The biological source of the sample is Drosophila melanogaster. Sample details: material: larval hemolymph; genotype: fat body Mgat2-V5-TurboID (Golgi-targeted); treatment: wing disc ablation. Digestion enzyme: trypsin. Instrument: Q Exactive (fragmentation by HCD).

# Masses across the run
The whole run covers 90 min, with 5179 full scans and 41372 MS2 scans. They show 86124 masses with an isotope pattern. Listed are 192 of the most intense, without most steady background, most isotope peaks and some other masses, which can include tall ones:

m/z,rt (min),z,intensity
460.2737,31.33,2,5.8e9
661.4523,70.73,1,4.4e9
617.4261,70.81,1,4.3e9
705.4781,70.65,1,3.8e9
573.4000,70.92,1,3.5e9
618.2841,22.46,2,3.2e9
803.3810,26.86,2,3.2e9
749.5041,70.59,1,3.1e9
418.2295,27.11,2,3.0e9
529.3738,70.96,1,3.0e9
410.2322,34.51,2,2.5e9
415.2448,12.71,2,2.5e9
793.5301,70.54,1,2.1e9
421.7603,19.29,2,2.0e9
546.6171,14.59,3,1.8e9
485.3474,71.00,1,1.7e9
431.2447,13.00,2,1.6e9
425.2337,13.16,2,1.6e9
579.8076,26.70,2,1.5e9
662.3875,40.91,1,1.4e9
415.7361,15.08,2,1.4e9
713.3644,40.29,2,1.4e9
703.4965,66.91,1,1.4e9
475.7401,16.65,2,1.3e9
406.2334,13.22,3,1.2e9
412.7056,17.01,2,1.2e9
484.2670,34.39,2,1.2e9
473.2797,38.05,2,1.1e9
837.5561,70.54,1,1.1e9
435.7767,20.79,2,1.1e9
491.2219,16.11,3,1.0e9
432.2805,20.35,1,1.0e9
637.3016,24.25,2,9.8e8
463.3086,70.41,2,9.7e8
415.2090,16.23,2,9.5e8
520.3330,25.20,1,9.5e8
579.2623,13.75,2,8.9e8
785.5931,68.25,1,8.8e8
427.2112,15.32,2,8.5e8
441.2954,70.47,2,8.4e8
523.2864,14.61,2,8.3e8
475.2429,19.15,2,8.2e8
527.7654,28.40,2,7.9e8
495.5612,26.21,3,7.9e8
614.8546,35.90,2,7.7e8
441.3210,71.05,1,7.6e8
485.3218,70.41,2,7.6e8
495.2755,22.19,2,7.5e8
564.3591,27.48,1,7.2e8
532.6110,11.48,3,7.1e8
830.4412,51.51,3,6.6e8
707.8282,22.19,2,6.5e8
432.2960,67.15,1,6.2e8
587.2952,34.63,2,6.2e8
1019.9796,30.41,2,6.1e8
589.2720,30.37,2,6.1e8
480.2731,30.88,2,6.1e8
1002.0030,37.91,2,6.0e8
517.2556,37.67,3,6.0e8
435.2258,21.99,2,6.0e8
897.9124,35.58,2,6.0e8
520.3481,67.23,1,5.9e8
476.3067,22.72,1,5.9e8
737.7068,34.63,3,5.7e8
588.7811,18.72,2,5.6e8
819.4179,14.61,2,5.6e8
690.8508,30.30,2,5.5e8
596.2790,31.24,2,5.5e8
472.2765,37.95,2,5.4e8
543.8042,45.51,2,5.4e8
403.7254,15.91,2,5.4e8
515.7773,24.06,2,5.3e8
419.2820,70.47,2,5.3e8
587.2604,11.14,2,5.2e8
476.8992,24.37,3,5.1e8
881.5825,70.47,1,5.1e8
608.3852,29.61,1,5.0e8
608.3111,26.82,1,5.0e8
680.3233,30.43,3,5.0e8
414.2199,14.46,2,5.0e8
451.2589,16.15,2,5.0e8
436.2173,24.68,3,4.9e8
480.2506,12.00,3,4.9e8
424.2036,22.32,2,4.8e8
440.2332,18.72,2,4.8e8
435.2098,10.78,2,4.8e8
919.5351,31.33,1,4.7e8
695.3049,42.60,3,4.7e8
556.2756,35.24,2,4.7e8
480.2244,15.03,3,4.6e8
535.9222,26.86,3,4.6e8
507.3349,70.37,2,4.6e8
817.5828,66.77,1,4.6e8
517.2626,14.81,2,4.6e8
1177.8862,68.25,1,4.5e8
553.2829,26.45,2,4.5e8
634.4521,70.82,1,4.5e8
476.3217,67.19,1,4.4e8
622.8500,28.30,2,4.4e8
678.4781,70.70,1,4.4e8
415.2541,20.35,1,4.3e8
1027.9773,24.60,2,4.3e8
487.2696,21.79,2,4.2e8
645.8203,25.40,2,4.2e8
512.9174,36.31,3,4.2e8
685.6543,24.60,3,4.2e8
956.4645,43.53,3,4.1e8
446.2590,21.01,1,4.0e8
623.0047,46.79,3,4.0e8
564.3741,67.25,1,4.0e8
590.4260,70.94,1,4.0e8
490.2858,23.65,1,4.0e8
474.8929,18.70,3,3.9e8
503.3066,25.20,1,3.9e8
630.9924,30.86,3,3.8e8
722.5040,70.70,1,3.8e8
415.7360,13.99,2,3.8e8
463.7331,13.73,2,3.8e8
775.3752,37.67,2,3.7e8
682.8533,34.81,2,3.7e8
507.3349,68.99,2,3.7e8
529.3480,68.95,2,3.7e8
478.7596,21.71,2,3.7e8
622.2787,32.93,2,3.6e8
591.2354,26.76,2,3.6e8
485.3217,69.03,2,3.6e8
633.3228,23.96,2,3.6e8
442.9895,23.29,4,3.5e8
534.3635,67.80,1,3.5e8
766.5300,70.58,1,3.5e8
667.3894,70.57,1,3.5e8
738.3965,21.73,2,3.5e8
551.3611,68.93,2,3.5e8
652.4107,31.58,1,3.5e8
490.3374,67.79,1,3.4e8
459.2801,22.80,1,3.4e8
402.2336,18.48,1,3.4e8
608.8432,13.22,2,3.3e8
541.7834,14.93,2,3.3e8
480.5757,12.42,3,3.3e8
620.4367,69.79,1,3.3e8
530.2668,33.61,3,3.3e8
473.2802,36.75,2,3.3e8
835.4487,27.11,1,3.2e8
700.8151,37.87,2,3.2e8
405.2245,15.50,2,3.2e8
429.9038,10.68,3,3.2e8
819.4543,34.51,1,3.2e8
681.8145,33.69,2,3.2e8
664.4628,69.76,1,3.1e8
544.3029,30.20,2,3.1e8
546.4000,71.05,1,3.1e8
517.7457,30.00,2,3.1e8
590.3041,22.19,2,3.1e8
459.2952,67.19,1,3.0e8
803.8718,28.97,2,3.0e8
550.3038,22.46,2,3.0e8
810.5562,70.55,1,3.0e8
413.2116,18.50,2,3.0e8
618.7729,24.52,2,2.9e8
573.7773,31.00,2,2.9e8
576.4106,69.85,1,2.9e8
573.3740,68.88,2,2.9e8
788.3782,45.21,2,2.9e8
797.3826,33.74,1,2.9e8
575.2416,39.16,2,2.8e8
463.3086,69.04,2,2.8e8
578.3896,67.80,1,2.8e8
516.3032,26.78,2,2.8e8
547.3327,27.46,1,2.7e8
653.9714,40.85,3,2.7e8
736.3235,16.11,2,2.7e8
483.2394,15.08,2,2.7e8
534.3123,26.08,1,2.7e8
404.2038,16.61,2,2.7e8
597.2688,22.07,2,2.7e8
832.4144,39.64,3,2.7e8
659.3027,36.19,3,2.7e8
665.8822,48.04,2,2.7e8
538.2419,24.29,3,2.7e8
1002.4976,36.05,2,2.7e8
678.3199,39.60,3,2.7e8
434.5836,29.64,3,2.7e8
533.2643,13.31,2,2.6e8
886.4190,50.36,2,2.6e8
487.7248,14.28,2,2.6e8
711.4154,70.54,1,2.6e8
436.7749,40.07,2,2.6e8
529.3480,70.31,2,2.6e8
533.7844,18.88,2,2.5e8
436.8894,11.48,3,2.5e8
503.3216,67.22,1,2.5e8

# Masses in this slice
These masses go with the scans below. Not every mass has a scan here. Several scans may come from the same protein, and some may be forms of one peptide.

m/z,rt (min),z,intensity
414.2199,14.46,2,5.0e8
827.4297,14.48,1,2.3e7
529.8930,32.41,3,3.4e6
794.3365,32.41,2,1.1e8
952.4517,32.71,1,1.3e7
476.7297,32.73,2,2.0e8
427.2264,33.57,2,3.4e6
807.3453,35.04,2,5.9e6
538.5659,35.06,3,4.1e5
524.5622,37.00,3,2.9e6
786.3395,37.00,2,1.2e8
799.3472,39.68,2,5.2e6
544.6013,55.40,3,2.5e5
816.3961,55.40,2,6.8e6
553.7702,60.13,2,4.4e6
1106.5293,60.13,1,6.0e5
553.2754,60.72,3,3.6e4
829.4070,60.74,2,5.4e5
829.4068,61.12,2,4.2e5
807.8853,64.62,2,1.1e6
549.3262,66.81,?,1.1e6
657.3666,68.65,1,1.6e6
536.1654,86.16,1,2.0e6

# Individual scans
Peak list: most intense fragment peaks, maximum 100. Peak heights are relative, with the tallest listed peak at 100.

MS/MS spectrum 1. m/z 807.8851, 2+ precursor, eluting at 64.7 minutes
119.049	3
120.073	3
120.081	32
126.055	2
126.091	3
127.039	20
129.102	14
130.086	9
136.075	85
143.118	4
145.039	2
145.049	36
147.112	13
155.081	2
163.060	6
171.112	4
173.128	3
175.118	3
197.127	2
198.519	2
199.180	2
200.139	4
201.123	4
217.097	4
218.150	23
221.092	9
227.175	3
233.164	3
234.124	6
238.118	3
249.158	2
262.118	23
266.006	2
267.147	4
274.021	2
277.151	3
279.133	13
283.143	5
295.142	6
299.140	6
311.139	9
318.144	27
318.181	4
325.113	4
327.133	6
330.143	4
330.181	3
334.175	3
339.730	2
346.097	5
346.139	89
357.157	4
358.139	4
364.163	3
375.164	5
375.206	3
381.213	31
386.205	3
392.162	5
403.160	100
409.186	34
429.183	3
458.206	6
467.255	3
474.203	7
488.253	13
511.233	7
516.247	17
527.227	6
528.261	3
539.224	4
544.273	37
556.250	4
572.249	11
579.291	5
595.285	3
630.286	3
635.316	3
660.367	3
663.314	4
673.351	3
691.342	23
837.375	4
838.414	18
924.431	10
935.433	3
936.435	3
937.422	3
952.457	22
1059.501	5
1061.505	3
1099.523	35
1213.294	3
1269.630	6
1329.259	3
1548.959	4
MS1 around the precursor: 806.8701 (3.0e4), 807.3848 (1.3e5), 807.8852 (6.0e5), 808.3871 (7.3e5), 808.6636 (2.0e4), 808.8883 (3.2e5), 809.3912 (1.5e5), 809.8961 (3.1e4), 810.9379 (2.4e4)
Best hit: [Gln->pyro-Glu]-QAYGLFNFFYYAK
Confidence: very high, 99%
Close rivals: none found
Labelled peaks: b(4)+ 403.160, b(3)+ 346.139, immonium Y 136.075, y(4)+ 544.273, y(8)+ 1099.523, FNF internal 409.186, immonium F 120.081, y(3)+ 381.213, a(3)+ 318.144, y(2)+ 218.150, y(5)+ 691.342, FN internal 262.118, y(7)+ 952.457, y(6)+ 838.414, b(5)+ 516.247, y(1)-H2O+ 129.102, y(1)+ 147.112, NFFY internal 572.249, b(8)+ 924.431, YG internal 221.092, FY internal 311.139, y(1)-NH3+ 130.086, FYY internal 474.203, YY internal 327.133, YY-CO internal 299.140, y(10)+ 1269.630, FN-CO internal 234.124, FF internal 295.142, FFY internal 458.206, a(4)+ 375.164, FY-CO internal 283.143, GL-CO internal 143.118, b(6)+ 663.314, GLF internal 318.181, y(2)-H2O+ 200.139, y(2)-NH3+ 201.123, GL internal 171.112, FF-CO internal 267.147, y(7)-NH3+ iso1 936.435, y(7)-NH3+ 935.433, y(10)++ 635.316, YGL internal 334.175, a(2)+ 155.081

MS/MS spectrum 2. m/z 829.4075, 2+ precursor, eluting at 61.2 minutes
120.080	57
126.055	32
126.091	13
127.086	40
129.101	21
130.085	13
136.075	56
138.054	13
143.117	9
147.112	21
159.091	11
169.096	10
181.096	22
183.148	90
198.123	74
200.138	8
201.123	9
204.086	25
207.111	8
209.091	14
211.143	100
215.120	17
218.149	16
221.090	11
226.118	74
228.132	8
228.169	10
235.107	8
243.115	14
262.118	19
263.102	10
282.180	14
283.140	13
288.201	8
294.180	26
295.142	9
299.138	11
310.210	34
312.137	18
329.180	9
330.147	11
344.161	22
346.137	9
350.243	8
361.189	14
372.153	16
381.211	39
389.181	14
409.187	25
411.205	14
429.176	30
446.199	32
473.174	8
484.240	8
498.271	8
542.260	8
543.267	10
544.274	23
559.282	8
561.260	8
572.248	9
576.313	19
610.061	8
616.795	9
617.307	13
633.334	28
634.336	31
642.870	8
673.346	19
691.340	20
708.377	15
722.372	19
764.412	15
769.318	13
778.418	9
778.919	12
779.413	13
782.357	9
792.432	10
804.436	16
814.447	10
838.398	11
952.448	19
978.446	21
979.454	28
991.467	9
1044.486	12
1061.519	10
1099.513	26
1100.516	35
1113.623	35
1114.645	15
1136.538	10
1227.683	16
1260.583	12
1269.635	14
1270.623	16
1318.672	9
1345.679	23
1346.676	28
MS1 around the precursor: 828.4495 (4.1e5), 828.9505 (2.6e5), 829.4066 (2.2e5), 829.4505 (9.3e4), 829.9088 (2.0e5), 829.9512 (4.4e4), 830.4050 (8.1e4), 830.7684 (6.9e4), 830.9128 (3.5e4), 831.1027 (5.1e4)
Relative to scan 1, the neutral mass is about 43.04 Da heavier. Recurring here: scan 1's y(2)+, y(3)+, y(4)+, y(5)+, y(6)+, y(7)+, y(8)+ and y(10)+. Moved by the same mass: that scan's b(3)+ to 389.181, b(4)+ to 446.199, b(5)+ to 559.282.
Best hit: [Delta:H(2)C(2)]-QAYGLFNFFYYAK
Confidence: high, 85%
Close rivals: none found
Labelled peaks: b(2)+ 226.118, a(2)+ 198.123, immonium F 120.080, immonium Y 136.075, a(1)+ 127.086, y(3)+ 381.211, y(8)+ iso1 1100.516, b(4)+ 446.199, b(4)-NH3+ 429.176, y(8)+ 1099.513, FNF internal 409.187, y(4)+ 544.274, y(1)-H2O+ 129.101, y(1)+ 147.112, y(5)+ 691.340, y(7)+ 952.448, y(2)+ 218.149, b(3)-NH3+ 372.153, b(2)-NH3+ 209.091, y(10)+ 1269.635, b(3)+ 389.181, a(3)+ 361.189, y(1)-NH3+ 130.085, b(10)-NH3+ 1260.583, y(6)+ 838.398, y(2)-NH3+ 201.123, NFFY internal 572.248, b(5)-NH3+ 542.260, y(2)-H2O+ 200.138, b(5)+ 559.282

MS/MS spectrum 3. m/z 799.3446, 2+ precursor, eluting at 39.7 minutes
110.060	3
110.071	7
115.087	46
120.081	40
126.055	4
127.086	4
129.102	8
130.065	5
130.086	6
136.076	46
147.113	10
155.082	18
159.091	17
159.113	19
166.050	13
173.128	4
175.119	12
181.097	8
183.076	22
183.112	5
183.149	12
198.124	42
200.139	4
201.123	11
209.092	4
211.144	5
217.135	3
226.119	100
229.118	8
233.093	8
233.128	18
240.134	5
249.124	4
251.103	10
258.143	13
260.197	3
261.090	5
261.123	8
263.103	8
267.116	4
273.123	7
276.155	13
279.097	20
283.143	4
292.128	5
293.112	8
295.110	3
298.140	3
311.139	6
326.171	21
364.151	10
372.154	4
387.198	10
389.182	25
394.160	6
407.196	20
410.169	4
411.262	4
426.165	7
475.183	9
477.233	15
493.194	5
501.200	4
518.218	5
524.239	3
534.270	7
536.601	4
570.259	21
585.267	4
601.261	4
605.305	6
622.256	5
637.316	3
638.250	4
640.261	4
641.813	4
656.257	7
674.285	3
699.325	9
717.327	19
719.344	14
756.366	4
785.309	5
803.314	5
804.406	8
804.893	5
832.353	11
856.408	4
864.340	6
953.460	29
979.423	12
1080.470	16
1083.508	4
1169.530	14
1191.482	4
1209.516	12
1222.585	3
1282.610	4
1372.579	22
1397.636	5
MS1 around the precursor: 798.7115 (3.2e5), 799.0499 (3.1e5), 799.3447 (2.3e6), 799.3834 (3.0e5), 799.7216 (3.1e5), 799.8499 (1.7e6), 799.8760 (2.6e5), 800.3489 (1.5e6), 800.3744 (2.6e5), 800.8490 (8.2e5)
Best hit: [Delta:H(2)C(2)]-AQYETFDFYMEK
Confidence: moderate, 75%
Close rivals: none found
Labelled peaks: b(2)+ 226.119, immonium Y 136.076, a(2)+ 198.124, immonium F 120.081, b(3)+ 389.182, y(10)+ 1372.579, y(4)+ 570.259, y(3)+ 407.196, y(5)+ 717.327, y(8)+ 1080.470, y(2)+ 276.155, y(2)-H2O+ 258.143, y(7)+ 979.423, y(9)+ 1209.516, y(6)+ 832.353, y(1)+ 147.113, TFD internal 364.151, YE internal 293.112, y(1)-H2O+ 129.102, FD internal 263.103, DFY internal 426.165, b(7)-NH3+ 864.340, YET internal 394.160, y(1)-NH3+ 130.086, FY internal 311.139, ME internal 261.090, QY internal 292.128, ETFD internal 493.194, b(3)-NH3+ 372.154, FY-CO internal 283.143, b(5)-H2O+ 601.261, FDF internal 410.169, b(4)-NH3+ 501.200, TF internal 249.124, b(2)-NH3+ 209.092, YM-CO internal 267.116, YM internal 295.110

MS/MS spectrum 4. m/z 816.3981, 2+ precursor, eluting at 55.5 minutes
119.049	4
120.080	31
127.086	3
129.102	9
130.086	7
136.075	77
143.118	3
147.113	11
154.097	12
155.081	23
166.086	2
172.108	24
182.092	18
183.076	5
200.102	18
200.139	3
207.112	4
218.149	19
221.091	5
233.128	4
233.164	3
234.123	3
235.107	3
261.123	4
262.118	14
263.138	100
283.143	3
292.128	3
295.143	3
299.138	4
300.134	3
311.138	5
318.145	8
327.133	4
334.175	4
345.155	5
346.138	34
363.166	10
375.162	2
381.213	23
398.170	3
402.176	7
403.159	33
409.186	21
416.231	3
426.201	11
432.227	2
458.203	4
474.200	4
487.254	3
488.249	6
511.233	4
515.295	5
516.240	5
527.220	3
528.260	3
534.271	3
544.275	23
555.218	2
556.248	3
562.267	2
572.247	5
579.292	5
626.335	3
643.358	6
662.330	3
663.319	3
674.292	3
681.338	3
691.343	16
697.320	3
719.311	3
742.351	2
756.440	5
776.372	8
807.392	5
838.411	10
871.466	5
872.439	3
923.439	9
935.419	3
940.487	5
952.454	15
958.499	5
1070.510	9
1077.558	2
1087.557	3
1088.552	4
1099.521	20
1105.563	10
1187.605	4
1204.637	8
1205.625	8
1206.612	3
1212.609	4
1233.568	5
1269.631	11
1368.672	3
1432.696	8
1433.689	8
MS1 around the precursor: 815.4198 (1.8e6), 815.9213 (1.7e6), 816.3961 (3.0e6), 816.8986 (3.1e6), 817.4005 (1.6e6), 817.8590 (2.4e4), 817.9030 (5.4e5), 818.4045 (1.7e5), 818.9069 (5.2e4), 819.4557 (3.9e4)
Compared with scan 1, the neutral mass is about 17.03 Da heavier. Shared peaks include that scan's y(2)+, y(3)+, y(4)+, y(5)+, y(6)+, y(7)+, y(8)+ and y(10)+. Shifted by that mass: that scan's b(3)+ to 363.166.
Best hit: QAYGLFNFFYYAK
Confidence: very high, 99%
Close rivals: none found
Labelled peaks: immonium Y 136.075, b(3)-NH3+ 346.138, b(4)-NH3+ 403.159, immonium F 120.080, a(2)+ 172.108, y(3)+ 381.213, y(4)+ 544.275, FNF internal 409.186, y(8)+ 1099.521, y(2)+ 218.149, b(2)-H2O+ 182.092, b(2)+ 200.102, y(5)+ 691.343, y(7)+ 952.454, FN internal 262.118, y(1)+ 147.113, y(10)+ 1269.631, y(6)+ 838.411, b(3)+ 363.166, b(9)-H2O+ 1070.510, b(8)-H2O+ 923.439, y(1)-H2O+ 129.102, y(11)+ iso1 1433.689, b(7)-H2O+ 776.372, y(11)+ 1432.696, b(4)-H2O+ 402.176, y(1)-NH3+ 130.086, b(2)-NH3+ 183.076, b(10)-H2O+ 1233.568, b(5)-NH3+ 516.240, NFFY internal 572.247, YG internal 221.091, FY internal 311.138, b(3)-H2O+ 345.155, p-H2O++ 807.392, YGL internal 334.175, YY-CO internal 299.138, AY-CO internal 207.112, YY internal 327.133, FFY internal 458.203, FYY internal 474.200, y(9)+ 1212.609, AYG internal 292.128, y(2)-H2O+ 200.139, AY internal 235.107, FF internal 295.143, FN-CO internal 234.123, b(6)-H2O+ 662.330, FY-CO internal 283.143, YYA internal 398.170, b(6)-NH3+ 663.319, GLFN internal 432.227

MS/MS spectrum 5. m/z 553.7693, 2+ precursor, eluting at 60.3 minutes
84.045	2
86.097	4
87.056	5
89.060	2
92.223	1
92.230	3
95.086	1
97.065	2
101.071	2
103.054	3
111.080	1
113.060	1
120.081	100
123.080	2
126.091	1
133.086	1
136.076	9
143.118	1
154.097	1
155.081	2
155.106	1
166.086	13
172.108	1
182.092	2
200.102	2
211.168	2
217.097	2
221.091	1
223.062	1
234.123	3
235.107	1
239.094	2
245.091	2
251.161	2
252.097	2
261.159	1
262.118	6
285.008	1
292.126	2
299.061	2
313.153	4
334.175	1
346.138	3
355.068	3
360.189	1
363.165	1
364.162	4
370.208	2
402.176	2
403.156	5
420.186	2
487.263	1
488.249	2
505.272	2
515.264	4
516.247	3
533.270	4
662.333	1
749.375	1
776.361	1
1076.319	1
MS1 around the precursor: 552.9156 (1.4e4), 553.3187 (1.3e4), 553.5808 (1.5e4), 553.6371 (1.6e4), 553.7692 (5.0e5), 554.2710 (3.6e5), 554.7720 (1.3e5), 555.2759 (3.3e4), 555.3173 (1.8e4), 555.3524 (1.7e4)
Compared with scan 4, this peptide measures about 525.26 Da lighter. The peaks in common include that scan's b(2)+ and b(3)+. Moved by the same mass: that scan's y(5)+ to 166.086 (y(1)+ here), y(6)+ to 313.153 (y(2)+ here).
Best hit: QAYGLFNFF
Confidence: very high, 99%
Close rivals: none found
Labelled peaks: immonium F 120.081, y(1)+ 166.086, immonium Y 136.076, FN internal 262.118, b(4)-NH3+ 403.156, immonium N 87.056, immonium L/I 86.097, y(2)+ 313.153, b(5)-H2O+ 515.264, b(5)+ 533.270, b(3)-NH3+ 346.138, FN-CO internal 234.123, b(5)-NH3+ 516.247, a(5)+ 505.272, b(2)+ 200.102, b(4)-H2O+ 402.176, immonium Q-NH3 84.045, b(2)-H2O+ 182.092, a(1)+ 101.071, b(4)+ 420.186, AYG internal 292.126, b(3)+ 363.165, YG internal 221.091, AY internal 235.107, LF internal 261.159, a(2)+ 172.108, YGL internal 334.175, b(6)-H2O+ 662.333

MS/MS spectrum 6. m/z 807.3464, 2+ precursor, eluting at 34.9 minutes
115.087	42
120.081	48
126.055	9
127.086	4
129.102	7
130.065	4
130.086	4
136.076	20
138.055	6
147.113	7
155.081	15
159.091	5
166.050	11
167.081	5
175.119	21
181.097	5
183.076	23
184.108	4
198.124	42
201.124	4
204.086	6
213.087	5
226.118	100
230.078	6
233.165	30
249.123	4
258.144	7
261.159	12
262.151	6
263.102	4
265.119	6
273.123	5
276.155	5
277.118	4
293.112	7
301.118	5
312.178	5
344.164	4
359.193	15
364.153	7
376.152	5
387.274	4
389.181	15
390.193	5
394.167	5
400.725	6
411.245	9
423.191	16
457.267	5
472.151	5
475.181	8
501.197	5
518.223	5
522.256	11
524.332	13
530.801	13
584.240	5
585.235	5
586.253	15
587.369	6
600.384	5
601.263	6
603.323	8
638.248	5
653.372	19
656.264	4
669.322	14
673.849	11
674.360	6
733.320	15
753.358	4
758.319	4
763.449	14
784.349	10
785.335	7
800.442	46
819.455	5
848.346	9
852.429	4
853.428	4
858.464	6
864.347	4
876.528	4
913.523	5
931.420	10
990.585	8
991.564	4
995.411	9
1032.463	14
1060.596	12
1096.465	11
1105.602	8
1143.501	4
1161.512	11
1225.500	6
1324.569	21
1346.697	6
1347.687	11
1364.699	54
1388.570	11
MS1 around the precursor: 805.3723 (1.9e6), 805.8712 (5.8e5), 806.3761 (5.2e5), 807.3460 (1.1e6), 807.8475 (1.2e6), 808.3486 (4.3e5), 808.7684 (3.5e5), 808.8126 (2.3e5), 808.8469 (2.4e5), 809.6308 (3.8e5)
Best hit: [Delta:H(2)C(2)]-AQYETFDFYM[Oxidation]EK
Confidence: high, 85%
Close rivals: none found
Labelled peaks: b(2)+ 226.118, immonium F 120.081, a(2)+ 198.124, y(10)-CH4SO+ 1324.569, immonium Y 136.076, y(3)+ 423.191, b(3)+ 389.181, y(4)+ 586.253, y(5)+ 733.320, y(3)-CH4SO+ 359.193, y(5)-CH4SO+ 669.322, y(8)-CH4SO+ 1032.463, y(10)+ 1388.570, y(4)-CH4SO+ 522.256, y(9)-CH4SO+ 1161.512, y(8)+ 1096.465, y(7)-CH4SO+ 931.420, y(6)-CH4SO+ 784.349, y(6)+ 848.346, y(7)+ 995.411, TFD internal 364.153, y(2)-H2O+ 258.144, y(1)-H2O+ 129.102, y(1)+ 147.113, y(9)+ 1225.500, b(5)-H2O+ 601.263, b(4)+ 518.223, y(2)+ 276.155, b(4)-NH3+ 501.197, b(7)-NH3+ 864.347, y(1)-NH3+ 130.086

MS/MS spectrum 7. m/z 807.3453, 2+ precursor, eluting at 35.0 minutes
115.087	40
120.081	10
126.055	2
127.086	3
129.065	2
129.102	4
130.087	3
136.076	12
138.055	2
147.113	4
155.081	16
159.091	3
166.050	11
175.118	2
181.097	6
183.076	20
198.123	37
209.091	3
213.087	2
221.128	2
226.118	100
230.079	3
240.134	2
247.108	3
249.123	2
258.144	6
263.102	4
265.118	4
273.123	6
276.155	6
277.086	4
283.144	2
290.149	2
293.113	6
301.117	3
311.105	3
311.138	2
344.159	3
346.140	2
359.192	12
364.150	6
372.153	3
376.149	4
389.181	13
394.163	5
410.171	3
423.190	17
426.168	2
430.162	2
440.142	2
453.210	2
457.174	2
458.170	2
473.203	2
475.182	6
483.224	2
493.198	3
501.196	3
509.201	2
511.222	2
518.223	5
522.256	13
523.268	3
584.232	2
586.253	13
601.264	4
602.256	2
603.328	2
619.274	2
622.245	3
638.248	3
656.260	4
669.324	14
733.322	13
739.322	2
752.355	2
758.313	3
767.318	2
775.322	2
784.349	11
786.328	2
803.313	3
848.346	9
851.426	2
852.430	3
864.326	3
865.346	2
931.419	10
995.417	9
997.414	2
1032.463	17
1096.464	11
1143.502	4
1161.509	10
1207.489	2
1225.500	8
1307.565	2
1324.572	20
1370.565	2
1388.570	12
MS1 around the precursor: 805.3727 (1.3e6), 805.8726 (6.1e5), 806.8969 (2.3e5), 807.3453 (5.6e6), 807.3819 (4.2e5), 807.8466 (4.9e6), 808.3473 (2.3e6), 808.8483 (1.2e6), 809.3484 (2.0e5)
Same precursor as scan 6 and at about the same time. Recurring here: scan 6's y(3)+, y(4)+, y(5)+, y(6)+, y(7)+, y(8)+, y(9)+ and y(10)+.
Best hit: [Delta:H(2)C(2)]-AQYETFDFYM[Oxidation]EK
Confidence: moderate, 80%
Close rivals: none found
Labelled peaks: b(2)+ 226.118, a(2)+ 198.123, y(10)-CH4SO+ 1324.572, y(3)+ 423.190, y(8)-CH4SO+ 1032.463, y(5)-CH4SO+ 669.324, y(4)-CH4SO+ 522.256, b(3)+ 389.181, y(4)+ 586.253, y(5)+ 733.322, y(3)-CH4SO+ 359.192, immonium Y 136.076, y(10)+ 1388.570, y(6)-CH4SO+ 784.349, y(8)+ 1096.464, y(9)-CH4SO+ 1161.509, immonium F 120.081, y(7)-CH4SO+ 931.419, y(6)+ 848.346, y(7)+ 995.417, y(9)+ 1225.500, YE internal 293.113, y(2)+ 276.155, TFD internal 364.150, y(2)-H2O+ 258.144, b(4)+ 518.223, YET internal 394.163, y(1)-H2O+ 129.102, YE-CO internal 265.118, b(5)-H2O+ 601.264, YET-H2O internal 376.149, FD internal 263.102, y(1)+ 147.113, M[Oxidation]E internal 277.086, b(4)-NH3+ 501.196, b(3)-NH3+ 372.153, FDF internal 410.171, y(1)-NH3+ 130.087, b(2)-NH3+ 209.091, YM[Oxidation] internal 311.105, DFY internal 426.168, TF-CO internal 221.128, y(9)-H2O+ 1207.489, FYM[Oxidation] internal 458.170, FY internal 311.138, TFD-H2O internal 346.140, TF internal 249.123, b(5)+ 619.274, FY-CO internal 283.144, y(10)-H2O+ 1370.565

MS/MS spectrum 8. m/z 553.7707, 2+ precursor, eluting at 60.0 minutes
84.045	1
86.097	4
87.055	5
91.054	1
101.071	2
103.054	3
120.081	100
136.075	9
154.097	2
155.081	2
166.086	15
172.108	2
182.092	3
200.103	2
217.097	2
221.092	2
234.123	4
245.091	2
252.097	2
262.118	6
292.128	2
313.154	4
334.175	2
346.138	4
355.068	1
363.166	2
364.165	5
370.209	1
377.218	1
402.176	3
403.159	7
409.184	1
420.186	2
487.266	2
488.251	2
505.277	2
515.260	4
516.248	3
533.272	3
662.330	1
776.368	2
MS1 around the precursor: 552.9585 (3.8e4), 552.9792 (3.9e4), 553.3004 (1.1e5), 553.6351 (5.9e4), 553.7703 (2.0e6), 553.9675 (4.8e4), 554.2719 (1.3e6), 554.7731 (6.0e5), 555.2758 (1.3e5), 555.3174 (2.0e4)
The same precursor as scan 5 and at about the same time. Recurring here: scan 5's b(2)+, b(3)+, b(4)+, b(5)+, y(1)+ and y(2)+.
Best hit: QAYGLFNFF
Confidence: very high, 99%
Close rivals: none found
Labelled peaks: immonium F 120.081, y(1)+ 166.086, immonium Y 136.075, b(4)-NH3+ 403.159, FN internal 262.118, immonium N 87.055, FN-CO internal 234.123, y(2)+ 313.154, immonium L/I 86.097, b(5)-H2O+ 515.260, b(3)-NH3+ 346.138, b(5)+ 533.272, b(4)-H2O+ 402.176, b(5)-NH3+ 516.248, b(2)-H2O+ 182.092, b(2)+ 200.103, b(7)-H2O+ 776.368, a(2)+ 172.108, AYG internal 292.128, a(5)+ 505.277, b(3)+ 363.166, a(1)+ 101.071, YG internal 221.092, YGL internal 334.175, b(4)+ 420.186, immonium Q-NH3 84.045, b(6)-H2O+ 662.330, y(3)-H2O+ 409.184

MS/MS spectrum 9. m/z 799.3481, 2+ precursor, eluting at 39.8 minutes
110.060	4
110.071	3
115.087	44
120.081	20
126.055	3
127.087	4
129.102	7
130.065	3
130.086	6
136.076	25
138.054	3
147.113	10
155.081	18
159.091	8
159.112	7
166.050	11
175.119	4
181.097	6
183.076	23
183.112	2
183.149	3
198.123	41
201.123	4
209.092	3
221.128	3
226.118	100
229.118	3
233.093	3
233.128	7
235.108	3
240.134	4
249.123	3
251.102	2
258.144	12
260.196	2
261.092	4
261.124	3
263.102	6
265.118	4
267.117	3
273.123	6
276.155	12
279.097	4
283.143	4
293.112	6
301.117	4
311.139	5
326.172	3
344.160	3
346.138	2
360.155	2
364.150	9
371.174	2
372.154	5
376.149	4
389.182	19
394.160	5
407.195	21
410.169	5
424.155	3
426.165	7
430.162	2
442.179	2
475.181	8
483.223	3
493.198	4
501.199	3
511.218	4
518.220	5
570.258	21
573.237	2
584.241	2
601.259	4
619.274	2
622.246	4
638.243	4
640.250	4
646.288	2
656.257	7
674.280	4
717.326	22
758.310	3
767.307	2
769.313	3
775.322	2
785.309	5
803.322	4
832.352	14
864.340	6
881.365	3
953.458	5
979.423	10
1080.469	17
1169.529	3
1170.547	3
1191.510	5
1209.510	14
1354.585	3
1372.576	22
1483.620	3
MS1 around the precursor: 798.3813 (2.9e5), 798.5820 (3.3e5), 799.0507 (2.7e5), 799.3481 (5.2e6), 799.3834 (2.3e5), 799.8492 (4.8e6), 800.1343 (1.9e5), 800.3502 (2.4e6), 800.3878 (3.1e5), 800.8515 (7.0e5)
Relative to scan 6, this peptide measures about 16.00 Da lighter. Recurring here: scan 6's b(2)+, b(3)+, b(4)+, y(1)+ and y(2)+. Shifted by that mass: that scan's y(3)+ to 407.195, y(4)+ to 570.258, y(5)+ to 717.326, y(6)+ to 832.352, y(7)+ to 979.423.
Best hit: [Delta:H(2)C(2)]-AQYETFDFYMEK
Confidence: moderate, 65%
Close rivals: none found
Labelled peaks: b(2)+ 226.118, a(2)+ 198.123, immonium Y 136.076, y(5)+ 717.326, y(10)+ 1372.576, y(3)+ 407.195, y(4)+ 570.258, immonium F 120.081, b(3)+ 389.182, y(8)+ 1080.469, y(6)+ 832.352, y(9)+ 1209.510, y(2)+ 276.155, y(2)-H2O+ 258.144, y(7)+ 979.423, y(1)+ 147.113, TFD internal 364.150, DFY internal 426.165, y(1)-H2O+ 129.102, y(1)-NH3+ 130.086, FD internal 263.102, YE internal 293.112, b(7)-NH3+ 864.340, FY internal 311.139, b(4)+ 518.220, FDF internal 410.169, YET internal 394.160, b(3)-NH3+ 372.154, b(5)-H2O+ 601.259, YET-H2O internal 376.149, FY-CO internal 283.143, YE-CO internal 265.118, TFDF internal 511.218, ME internal 261.092, TF-CO internal 221.128, b(7)+ 881.365, ME-CO internal 233.093, TF internal 249.123, b(4)-NH3+ 501.199, b(2)-NH3+ 209.092, YME internal 424.155, FD-CO internal 235.108, TFD-H2O internal 346.138, b(5)+ 619.274, FYM internal 442.179, FDFY internal 573.237, b(3)-H2O+ 371.174

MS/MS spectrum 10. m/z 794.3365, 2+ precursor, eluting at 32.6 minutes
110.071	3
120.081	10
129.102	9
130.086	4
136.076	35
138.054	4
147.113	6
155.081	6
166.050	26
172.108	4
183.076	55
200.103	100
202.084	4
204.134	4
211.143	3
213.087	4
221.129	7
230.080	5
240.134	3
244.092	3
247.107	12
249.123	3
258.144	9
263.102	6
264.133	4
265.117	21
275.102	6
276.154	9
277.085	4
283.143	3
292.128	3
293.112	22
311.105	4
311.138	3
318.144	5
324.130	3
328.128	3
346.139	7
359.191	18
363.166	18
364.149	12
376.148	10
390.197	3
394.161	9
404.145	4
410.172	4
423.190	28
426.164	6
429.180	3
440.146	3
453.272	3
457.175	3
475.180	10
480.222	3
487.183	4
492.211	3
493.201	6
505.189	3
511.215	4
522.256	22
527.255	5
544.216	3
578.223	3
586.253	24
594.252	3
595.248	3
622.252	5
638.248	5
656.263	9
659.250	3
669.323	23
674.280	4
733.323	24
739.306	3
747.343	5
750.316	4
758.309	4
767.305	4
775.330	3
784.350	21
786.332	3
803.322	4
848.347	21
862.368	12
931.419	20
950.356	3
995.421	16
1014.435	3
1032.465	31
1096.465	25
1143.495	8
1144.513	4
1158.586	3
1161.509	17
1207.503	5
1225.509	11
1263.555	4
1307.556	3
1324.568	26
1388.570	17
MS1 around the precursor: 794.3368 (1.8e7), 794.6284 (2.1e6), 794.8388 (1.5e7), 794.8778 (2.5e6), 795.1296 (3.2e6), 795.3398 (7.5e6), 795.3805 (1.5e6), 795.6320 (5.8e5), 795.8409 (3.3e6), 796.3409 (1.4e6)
Relative to scan 6, the neutral mass is about 26.02 Da lighter. Shared peaks include that scan's y(3)+, y(4)+, y(5)+, y(6)+, y(7)+, y(8)+, y(9)+ and y(10)+. Shifted by that mass: that scan's b(2)+ to 200.103, b(3)+ to 363.166, b(4)+ to 492.211.
Best hit: AQYETFDFYM[Oxidation]EK
Confidence: very high, 99%
Close rivals: none found
Labelled peaks: b(2)+ 200.103, b(2)-NH3+ 183.076, immonium Y 136.076, y(8)-CH4SO+ 1032.465, y(3)+ 423.190, y(10)-CH4SO+ 1324.568, y(8)+ 1096.465, y(5)+ 733.323, y(4)+ 586.253, y(5)-CH4SO+ 669.323, YE internal 293.112, y(4)-CH4SO+ 522.256, y(6)+ 848.347, y(6)-CH4SO+ 784.350, YE-CO internal 265.117, y(7)-CH4SO+ 931.419, b(3)+ 363.166, y(3)-CH4SO+ 359.191, y(10)+ 1388.570, y(9)-CH4SO+ 1161.509, y(7)+ 995.421, TFD internal 364.149, y(9)+ 1225.509, b(4)-NH3+ 475.180, YET-H2O internal 376.148, immonium F 120.081, y(2)+ 276.154, YET internal 394.161, y(2)-H2O+ 258.144, y(1)-H2O+ 129.102, b(3)-NH3+ 346.139, TF-CO internal 221.129, YE-H2O internal 275.102, DFY internal 426.164, y(1)+ 147.113, FD internal 263.102, y(9)-H2O+ 1207.503, M[Oxidation]E internal 277.085, FDF internal 410.172, a(2)+ 172.108, y(1)-NH3+ 130.086, YM[Oxidation] internal 311.105, QY-CO internal 264.133, TFDF internal 511.215, FY-CO internal 283.143, QY internal 292.128, TF internal 249.123, FY internal 311.138, b(4)+ 492.211, YM[Oxidation]E internal 440.146
Probably co-isolated: NGNEYKPLIEIQDNNGISNSINGYHADGK/4 at m/z 794.38, with y(2)+ 204.134, y(4)+ 390.197, y(5)+ 527.255, b(5)+ 578.223, y(7)+ 747.343

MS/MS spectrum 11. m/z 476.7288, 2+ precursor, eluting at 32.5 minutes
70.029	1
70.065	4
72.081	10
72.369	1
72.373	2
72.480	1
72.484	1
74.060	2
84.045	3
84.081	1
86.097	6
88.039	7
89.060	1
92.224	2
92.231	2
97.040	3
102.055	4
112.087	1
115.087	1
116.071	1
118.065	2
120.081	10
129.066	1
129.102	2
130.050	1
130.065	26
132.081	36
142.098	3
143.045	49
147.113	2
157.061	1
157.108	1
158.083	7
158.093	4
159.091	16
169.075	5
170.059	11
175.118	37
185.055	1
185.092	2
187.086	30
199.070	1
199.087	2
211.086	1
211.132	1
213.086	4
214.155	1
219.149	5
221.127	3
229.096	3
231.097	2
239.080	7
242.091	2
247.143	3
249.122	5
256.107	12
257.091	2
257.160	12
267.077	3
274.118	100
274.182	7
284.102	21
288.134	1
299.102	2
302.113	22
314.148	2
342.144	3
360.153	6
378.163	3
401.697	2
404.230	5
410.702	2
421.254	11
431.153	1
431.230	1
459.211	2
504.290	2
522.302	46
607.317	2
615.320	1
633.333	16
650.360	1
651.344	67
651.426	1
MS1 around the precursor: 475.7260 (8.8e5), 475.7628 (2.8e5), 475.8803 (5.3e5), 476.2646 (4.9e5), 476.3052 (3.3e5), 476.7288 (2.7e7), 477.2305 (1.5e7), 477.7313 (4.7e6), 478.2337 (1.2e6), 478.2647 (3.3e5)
Best hit: DWETFVR
Confidence: very high, 99%
Close rivals: none found
Labelled peaks: a(2)+ 274.118, y(5)+ 651.344, y(4)+ 522.302, y(1)+ 175.118, b(2)+ 302.113, b(2)-H2O+ 284.102, y(5)-H2O+ 633.333, immonium W 159.091, y(2)-NH3+ 257.160, y(3)+ 421.254, immonium F 120.081, immonium V 72.081, a(1)+ 88.039, ETF-H2O internal 360.153, TF internal 249.122, y(3)-NH3+ 404.230, FV-CO internal 219.149, y(1)-NH3+ 158.093, immonium E 102.055, ET-H2O internal 213.086, FV internal 247.143, immonium E-H2O 84.045, TF-CO internal 221.127, ETF internal 378.163, immonium T 74.060, y(6)-NH3++ 410.702, ET internal 231.097, y(4)-H2O+ 504.290, b(3)+ 431.153, y(1)-H2O+ 157.108, immonium R-NH3 112.087

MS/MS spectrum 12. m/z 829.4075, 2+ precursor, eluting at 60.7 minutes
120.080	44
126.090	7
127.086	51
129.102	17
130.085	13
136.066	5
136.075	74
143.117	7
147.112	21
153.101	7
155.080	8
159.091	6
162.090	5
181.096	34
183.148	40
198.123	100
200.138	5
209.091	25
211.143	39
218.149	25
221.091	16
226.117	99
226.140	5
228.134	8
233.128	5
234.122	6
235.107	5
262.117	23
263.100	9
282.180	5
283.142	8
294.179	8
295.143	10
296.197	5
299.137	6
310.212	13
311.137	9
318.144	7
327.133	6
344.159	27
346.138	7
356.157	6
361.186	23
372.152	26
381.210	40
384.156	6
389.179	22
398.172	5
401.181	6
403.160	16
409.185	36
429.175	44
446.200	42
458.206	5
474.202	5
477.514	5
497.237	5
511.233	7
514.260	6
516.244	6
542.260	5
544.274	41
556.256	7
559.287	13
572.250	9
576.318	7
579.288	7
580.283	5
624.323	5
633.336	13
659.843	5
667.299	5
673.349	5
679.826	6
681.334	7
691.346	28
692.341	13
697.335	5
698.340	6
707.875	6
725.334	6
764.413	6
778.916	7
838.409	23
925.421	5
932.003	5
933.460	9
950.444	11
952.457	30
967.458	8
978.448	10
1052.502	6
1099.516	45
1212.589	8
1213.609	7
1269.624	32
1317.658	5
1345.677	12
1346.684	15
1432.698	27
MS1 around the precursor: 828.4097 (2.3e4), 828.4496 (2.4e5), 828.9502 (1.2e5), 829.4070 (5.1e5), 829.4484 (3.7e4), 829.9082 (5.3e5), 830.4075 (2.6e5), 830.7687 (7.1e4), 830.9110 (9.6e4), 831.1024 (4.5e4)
Same precursor as scan 2 and at about the same time. Shared peaks include that scan's y(2)+, y(3)+, y(4)+, y(5)+, y(6)+, y(7)+, y(8)+ and y(10)+.
Best hit: [Delta:H(2)C(2)]-QAYGLFNFFYYAK
Confidence: high, 85%
Close rivals: none found
Labelled peaks: a(2)+ 198.123, b(2)+ 226.117, immonium Y 136.075, a(1)+ 127.086, y(8)+ 1099.516, immonium F 120.080, b(4)-NH3+ 429.175, b(4)+ 446.200, y(4)+ 544.274, y(3)+ 381.210, FNF internal 409.185, y(10)+ 1269.624, y(7)+ 952.457, y(5)+ 691.346, y(11)+ 1432.698, b(3)-NH3+ 372.152, b(2)-NH3+ 209.091, y(2)+ 218.149, a(3)+ 361.186, FN internal 262.117, y(6)+ 838.409, b(3)+ 389.179, y(1)+ 147.112, y(1)-H2O+ 129.102, YG internal 221.091, y(1)-NH3+ 130.085, b(5)+ 559.287, b(8)-NH3+ 950.444, FF internal 295.143, NFFY internal 572.250, FY internal 311.137, b(8)+ 967.458, b(1)+ 155.080, y(9)+ 1212.589, FY-CO internal 283.142, FNFF internal 556.256, FN-CO internal 234.122, YY-CO internal 299.137, YY internal 327.133, AY internal 235.107, b(5)-NH3+ 542.260, FYY internal 474.202, FFY internal 458.206, y(2)-H2O+ 200.138, YYA internal 398.172

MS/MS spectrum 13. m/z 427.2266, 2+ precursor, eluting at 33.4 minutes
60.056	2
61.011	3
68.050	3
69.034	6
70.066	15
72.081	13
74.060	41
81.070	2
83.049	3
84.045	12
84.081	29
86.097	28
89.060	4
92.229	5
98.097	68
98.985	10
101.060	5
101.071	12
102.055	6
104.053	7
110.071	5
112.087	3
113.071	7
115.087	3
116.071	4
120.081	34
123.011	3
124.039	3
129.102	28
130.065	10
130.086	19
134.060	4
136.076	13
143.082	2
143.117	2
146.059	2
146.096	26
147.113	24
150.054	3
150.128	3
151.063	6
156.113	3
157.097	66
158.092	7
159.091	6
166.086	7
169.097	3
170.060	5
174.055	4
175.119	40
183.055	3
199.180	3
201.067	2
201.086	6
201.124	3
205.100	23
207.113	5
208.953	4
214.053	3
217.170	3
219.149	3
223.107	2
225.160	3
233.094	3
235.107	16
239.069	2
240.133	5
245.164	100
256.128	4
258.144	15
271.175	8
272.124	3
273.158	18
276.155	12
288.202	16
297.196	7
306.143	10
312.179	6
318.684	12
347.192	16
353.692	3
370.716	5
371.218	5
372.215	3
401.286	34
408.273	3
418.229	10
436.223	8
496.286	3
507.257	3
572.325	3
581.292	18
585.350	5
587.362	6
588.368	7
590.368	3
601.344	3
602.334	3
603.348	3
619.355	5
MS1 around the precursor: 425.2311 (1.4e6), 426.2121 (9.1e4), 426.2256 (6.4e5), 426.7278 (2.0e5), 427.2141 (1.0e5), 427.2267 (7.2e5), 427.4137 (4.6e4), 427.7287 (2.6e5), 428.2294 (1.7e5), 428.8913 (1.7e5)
Best hit: [Delta:H(2)C(2)]-FVYAAEK
Confidence: moderate, 80%
Close rivals: none found
Labelled peaks: a(2)+ 245.164, immonium F 120.081, immonium K-NH3 84.081, y(1)-H2O+ 129.102, a(1)+ 146.096, y(1)+ 147.113, y(1)-NH3+ 130.086, y(5)+ 581.292, b(2)+ 273.158, y(3)+ 347.192, y(2)-H2O+ 258.144, immonium Y 136.076, immonium V 72.081, immonium E-H2O 84.045, y(2)+ 276.155, YAA internal 306.143, y(4)+ 418.229, b(3)+ 436.223, immonium E 102.055, AAE internal 272.124, b(4)+ 507.257

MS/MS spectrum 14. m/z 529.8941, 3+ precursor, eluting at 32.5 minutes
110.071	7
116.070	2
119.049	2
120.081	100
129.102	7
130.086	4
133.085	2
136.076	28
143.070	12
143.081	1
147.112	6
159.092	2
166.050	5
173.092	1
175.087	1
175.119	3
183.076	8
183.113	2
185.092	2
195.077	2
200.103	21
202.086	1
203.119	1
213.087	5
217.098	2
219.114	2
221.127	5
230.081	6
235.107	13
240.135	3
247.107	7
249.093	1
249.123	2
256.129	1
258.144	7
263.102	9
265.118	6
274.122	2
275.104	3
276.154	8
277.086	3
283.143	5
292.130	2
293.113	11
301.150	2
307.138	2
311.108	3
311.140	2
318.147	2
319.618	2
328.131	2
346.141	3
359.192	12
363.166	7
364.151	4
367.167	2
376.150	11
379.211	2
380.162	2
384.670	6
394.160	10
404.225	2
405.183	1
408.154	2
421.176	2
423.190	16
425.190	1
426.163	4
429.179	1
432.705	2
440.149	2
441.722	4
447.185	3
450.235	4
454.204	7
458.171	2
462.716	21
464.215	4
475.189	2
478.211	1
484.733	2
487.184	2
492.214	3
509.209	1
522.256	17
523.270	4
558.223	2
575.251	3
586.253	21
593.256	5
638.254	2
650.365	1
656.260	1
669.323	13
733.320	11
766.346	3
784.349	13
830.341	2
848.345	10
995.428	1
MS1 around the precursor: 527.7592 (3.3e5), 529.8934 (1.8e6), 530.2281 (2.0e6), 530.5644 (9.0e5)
The same neutral mass as scan 10, in a different charge state and at about the same time. Recurring here: scan 10's b(2)+, b(3)+, y(1)+, y(2)+, y(3)+, y(4)+, y(5)+ and y(6)+.
Best hit: AQYETFDFYM[Oxidation]EK
Confidence: very high, 99%
Close rivals: none found
Labelled peaks: immonium F 120.081, immonium Y 136.076, y(4)+ 586.253, b(2)+ 200.103, y(4)-CH4SO+ 522.256, y(3)+ 423.190, y(5)-CH4SO+ 669.323, y(6)-CH4SO+ 784.349, FD-CO internal 235.107, y(3)-CH4SO+ 359.192, y(5)+ 733.320, YE internal 293.113, YET-H2O internal 376.150, YET internal 394.160, y(6)+ 848.345, FD internal 263.102, y(2)+ 276.154, b(2)-NH3+ 183.076, y(1)-H2O+ 129.102, y(2)-H2O+ 258.144, b(3)+ 363.166, y(1)+ 147.112, YE-CO internal 265.118, TF-CO internal 221.127, FY-CO internal 283.143, b(5)+ 593.256, y(1)-NH3+ 130.086, DFY internal 426.163, TFD internal 364.151, b(5)-H2O+ 575.251, M[Oxidation]E internal 277.086, YM[Oxidation] internal 311.108, b(3)-NH3+ 346.141, YE-H2O internal 275.104, FY internal 311.140, QY internal 292.130, TF internal 249.123, FYM[Oxidation] internal 458.171, y(6)-H2O+ 830.341, y(5)++ 367.167, YM[Oxidation]E internal 440.149, y(3)-H2O+ 405.183

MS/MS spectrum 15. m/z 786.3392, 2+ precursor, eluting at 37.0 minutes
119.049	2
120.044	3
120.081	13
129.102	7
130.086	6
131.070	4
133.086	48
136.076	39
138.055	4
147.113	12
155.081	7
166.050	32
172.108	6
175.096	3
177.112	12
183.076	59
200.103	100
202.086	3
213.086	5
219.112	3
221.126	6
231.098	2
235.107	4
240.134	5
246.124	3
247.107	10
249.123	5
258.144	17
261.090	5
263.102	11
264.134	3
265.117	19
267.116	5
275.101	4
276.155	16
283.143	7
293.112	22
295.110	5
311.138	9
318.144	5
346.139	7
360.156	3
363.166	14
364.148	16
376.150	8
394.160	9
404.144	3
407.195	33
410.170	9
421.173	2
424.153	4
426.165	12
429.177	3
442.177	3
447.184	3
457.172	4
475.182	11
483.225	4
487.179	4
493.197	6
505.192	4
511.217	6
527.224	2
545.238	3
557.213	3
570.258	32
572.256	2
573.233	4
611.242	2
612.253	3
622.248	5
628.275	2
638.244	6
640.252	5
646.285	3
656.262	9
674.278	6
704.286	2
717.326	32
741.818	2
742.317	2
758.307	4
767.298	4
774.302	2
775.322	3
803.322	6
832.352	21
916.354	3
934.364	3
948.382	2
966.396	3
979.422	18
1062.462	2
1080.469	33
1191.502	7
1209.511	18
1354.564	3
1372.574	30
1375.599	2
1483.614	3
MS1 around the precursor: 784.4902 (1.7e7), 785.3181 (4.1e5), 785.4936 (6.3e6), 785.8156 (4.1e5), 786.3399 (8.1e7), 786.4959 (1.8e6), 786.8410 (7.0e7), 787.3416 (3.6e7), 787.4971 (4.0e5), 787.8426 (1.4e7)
Compared with scan 10, the neutral mass is about 15.99 Da lighter. Shared peaks include that scan's b(2)+, b(3)+, y(1)+ and y(2)+. Moved by the same mass: that scan's y(3)+ to 407.195, y(4)+ to 570.258, y(5)+ to 717.326, y(6)+ to 832.352, y(7)+ to 979.422.
Best hit: AQYETFDFYMEK
Confidence: very high, 99%
Close rivals: none found
Labelled peaks: b(2)+ 200.103, b(2)-NH3+ 183.076, immonium Y 136.076, y(3)+ 407.195, y(8)+ 1080.469, y(4)+ 570.258, y(5)+ 717.326, y(10)+ 1372.574, YE internal 293.112, y(6)+ 832.352, YE-CO internal 265.117, y(9)+ 1209.511, y(7)+ 979.422, y(2)-H2O+ 258.144, TFD internal 364.148, y(2)+ 276.155, b(3)+ 363.166, immonium F 120.081, DFY internal 426.165, y(1)+ 147.113, b(4)-NH3+ 475.182, FD internal 263.102, FY internal 311.138, FDF internal 410.170, YET internal 394.160, YET-H2O internal 376.150, y(9)-H2O+ 1191.502, b(3)-NH3+ 346.139, FY-CO internal 283.143, y(1)-H2O+ 129.102, TFDF internal 511.217, y(1)-NH3+ 130.086, a(2)+ 172.108, TF-CO internal 221.126, ME internal 261.090, YM-CO internal 267.116, ET-H2O internal 213.086, TF internal 249.123, YM internal 295.110, YME internal 424.153, YE-H2O internal 275.101, FD-CO internal 235.107, FDFY internal 573.233, FYM internal 442.177, y(10)-H2O+ 1354.564, y(11)-NH3+ 1483.614, y(11)-H2O++ iso1 742.317, QYE internal 421.173, y(11)-H2O++ 741.818, ET internal 231.098, y(8)-H2O+ 1062.462

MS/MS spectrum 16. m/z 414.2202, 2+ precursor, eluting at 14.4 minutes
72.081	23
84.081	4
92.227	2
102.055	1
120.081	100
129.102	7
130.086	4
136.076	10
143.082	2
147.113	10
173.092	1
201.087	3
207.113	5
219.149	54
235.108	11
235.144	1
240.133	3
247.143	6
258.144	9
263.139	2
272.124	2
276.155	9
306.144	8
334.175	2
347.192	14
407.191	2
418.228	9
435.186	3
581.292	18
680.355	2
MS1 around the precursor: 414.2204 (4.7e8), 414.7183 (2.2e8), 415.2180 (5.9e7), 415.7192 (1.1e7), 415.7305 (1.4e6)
Best hit: FVYAAEK
Confidence: very high, 99%
Close rivals: none found
Labelled peaks: immonium F 120.081, a(2)+ 219.149, immonium V 72.081, y(5)+ 581.292, y(3)+ 347.192, YA internal 235.108, y(1)+ 147.113, immonium Y 136.076, y(4)+ 418.228, y(2)-H2O+ 258.144, y(2)+ 276.155, YAA internal 306.144, y(1)-H2O+ 129.102, b(2)+ 247.143, YA-CO internal 207.113, immonium K-NH3 84.081, y(1)-NH3+ 130.086, YAAE internal 435.186, AE internal 201.087, VY internal 263.139, AAE internal 272.124, y(6)+ 680.355, AA internal 143.082, VYA internal 334.175, VY-CO internal 235.144, AE-CO internal 173.092, immonium E 102.055

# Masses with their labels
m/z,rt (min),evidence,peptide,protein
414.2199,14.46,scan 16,FVYAAEK,Lsp1gamma
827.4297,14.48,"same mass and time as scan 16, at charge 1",FVYAAEK,Lsp1gamma
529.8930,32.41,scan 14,AQYETFDFYM[Oxidation]EK,Lsp1gamma
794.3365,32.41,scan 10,AQYETFDFYM[Oxidation]EK,Lsp1gamma
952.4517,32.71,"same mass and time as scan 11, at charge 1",DWETFVR,Lsp1gamma
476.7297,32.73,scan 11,DWETFVR,Lsp1gamma
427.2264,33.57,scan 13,[Delta:H(2)C(2)]-FVYAAEK (uncertain),"Lsp1gamma, if the peptide is right"
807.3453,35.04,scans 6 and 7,[Delta:H(2)C(2)]-AQYETFDFYM[Oxidation]EK,Lsp1gamma
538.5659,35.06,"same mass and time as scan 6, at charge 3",[Delta:H(2)C(2)]-AQYETFDFYM[Oxidation]EK,Lsp1gamma
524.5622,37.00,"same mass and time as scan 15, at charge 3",AQYETFDFYMEK,Lsp1gamma
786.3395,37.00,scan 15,AQYETFDFYMEK,Lsp1gamma
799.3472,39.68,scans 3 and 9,[Delta:H(2)C(2)]-AQYETFDFYMEK (uncertain),"Lsp1gamma, if the peptide is right"
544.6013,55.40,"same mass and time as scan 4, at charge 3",QAYGLFNFFYYAK,Lsp1gamma
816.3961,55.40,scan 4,QAYGLFNFFYYAK,Lsp1gamma
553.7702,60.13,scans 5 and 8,QAYGLFNFF,Lsp1gamma
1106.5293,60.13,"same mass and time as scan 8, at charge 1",QAYGLFNFF,Lsp1gamma
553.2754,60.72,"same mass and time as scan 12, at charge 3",[Delta:H(2)C(2)]-QAYGLFNFFYYAK,Lsp1gamma
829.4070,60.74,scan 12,[Delta:H(2)C(2)]-QAYGLFNFFYYAK,Lsp1gamma
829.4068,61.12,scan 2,[Delta:H(2)C(2)]-QAYGLFNFFYYAK,Lsp1gamma
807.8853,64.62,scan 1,[Gln->pyro-Glu]-QAYGLFNFFYYAK,Lsp1gamma
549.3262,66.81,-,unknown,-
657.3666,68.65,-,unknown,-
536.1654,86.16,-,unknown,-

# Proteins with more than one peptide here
- Scans 1, 2, 4, 5, 6, 8, 10, 11, 12, 14, 15 and 16: 5 peptides of Larval serum protein 1 gamma chain (Lsp1gamma, P11997). These scans cover residues 66-77, 104-123 and 172-178 of its 772 residues. Scans 3, 7, 9 and 13 may belong here too.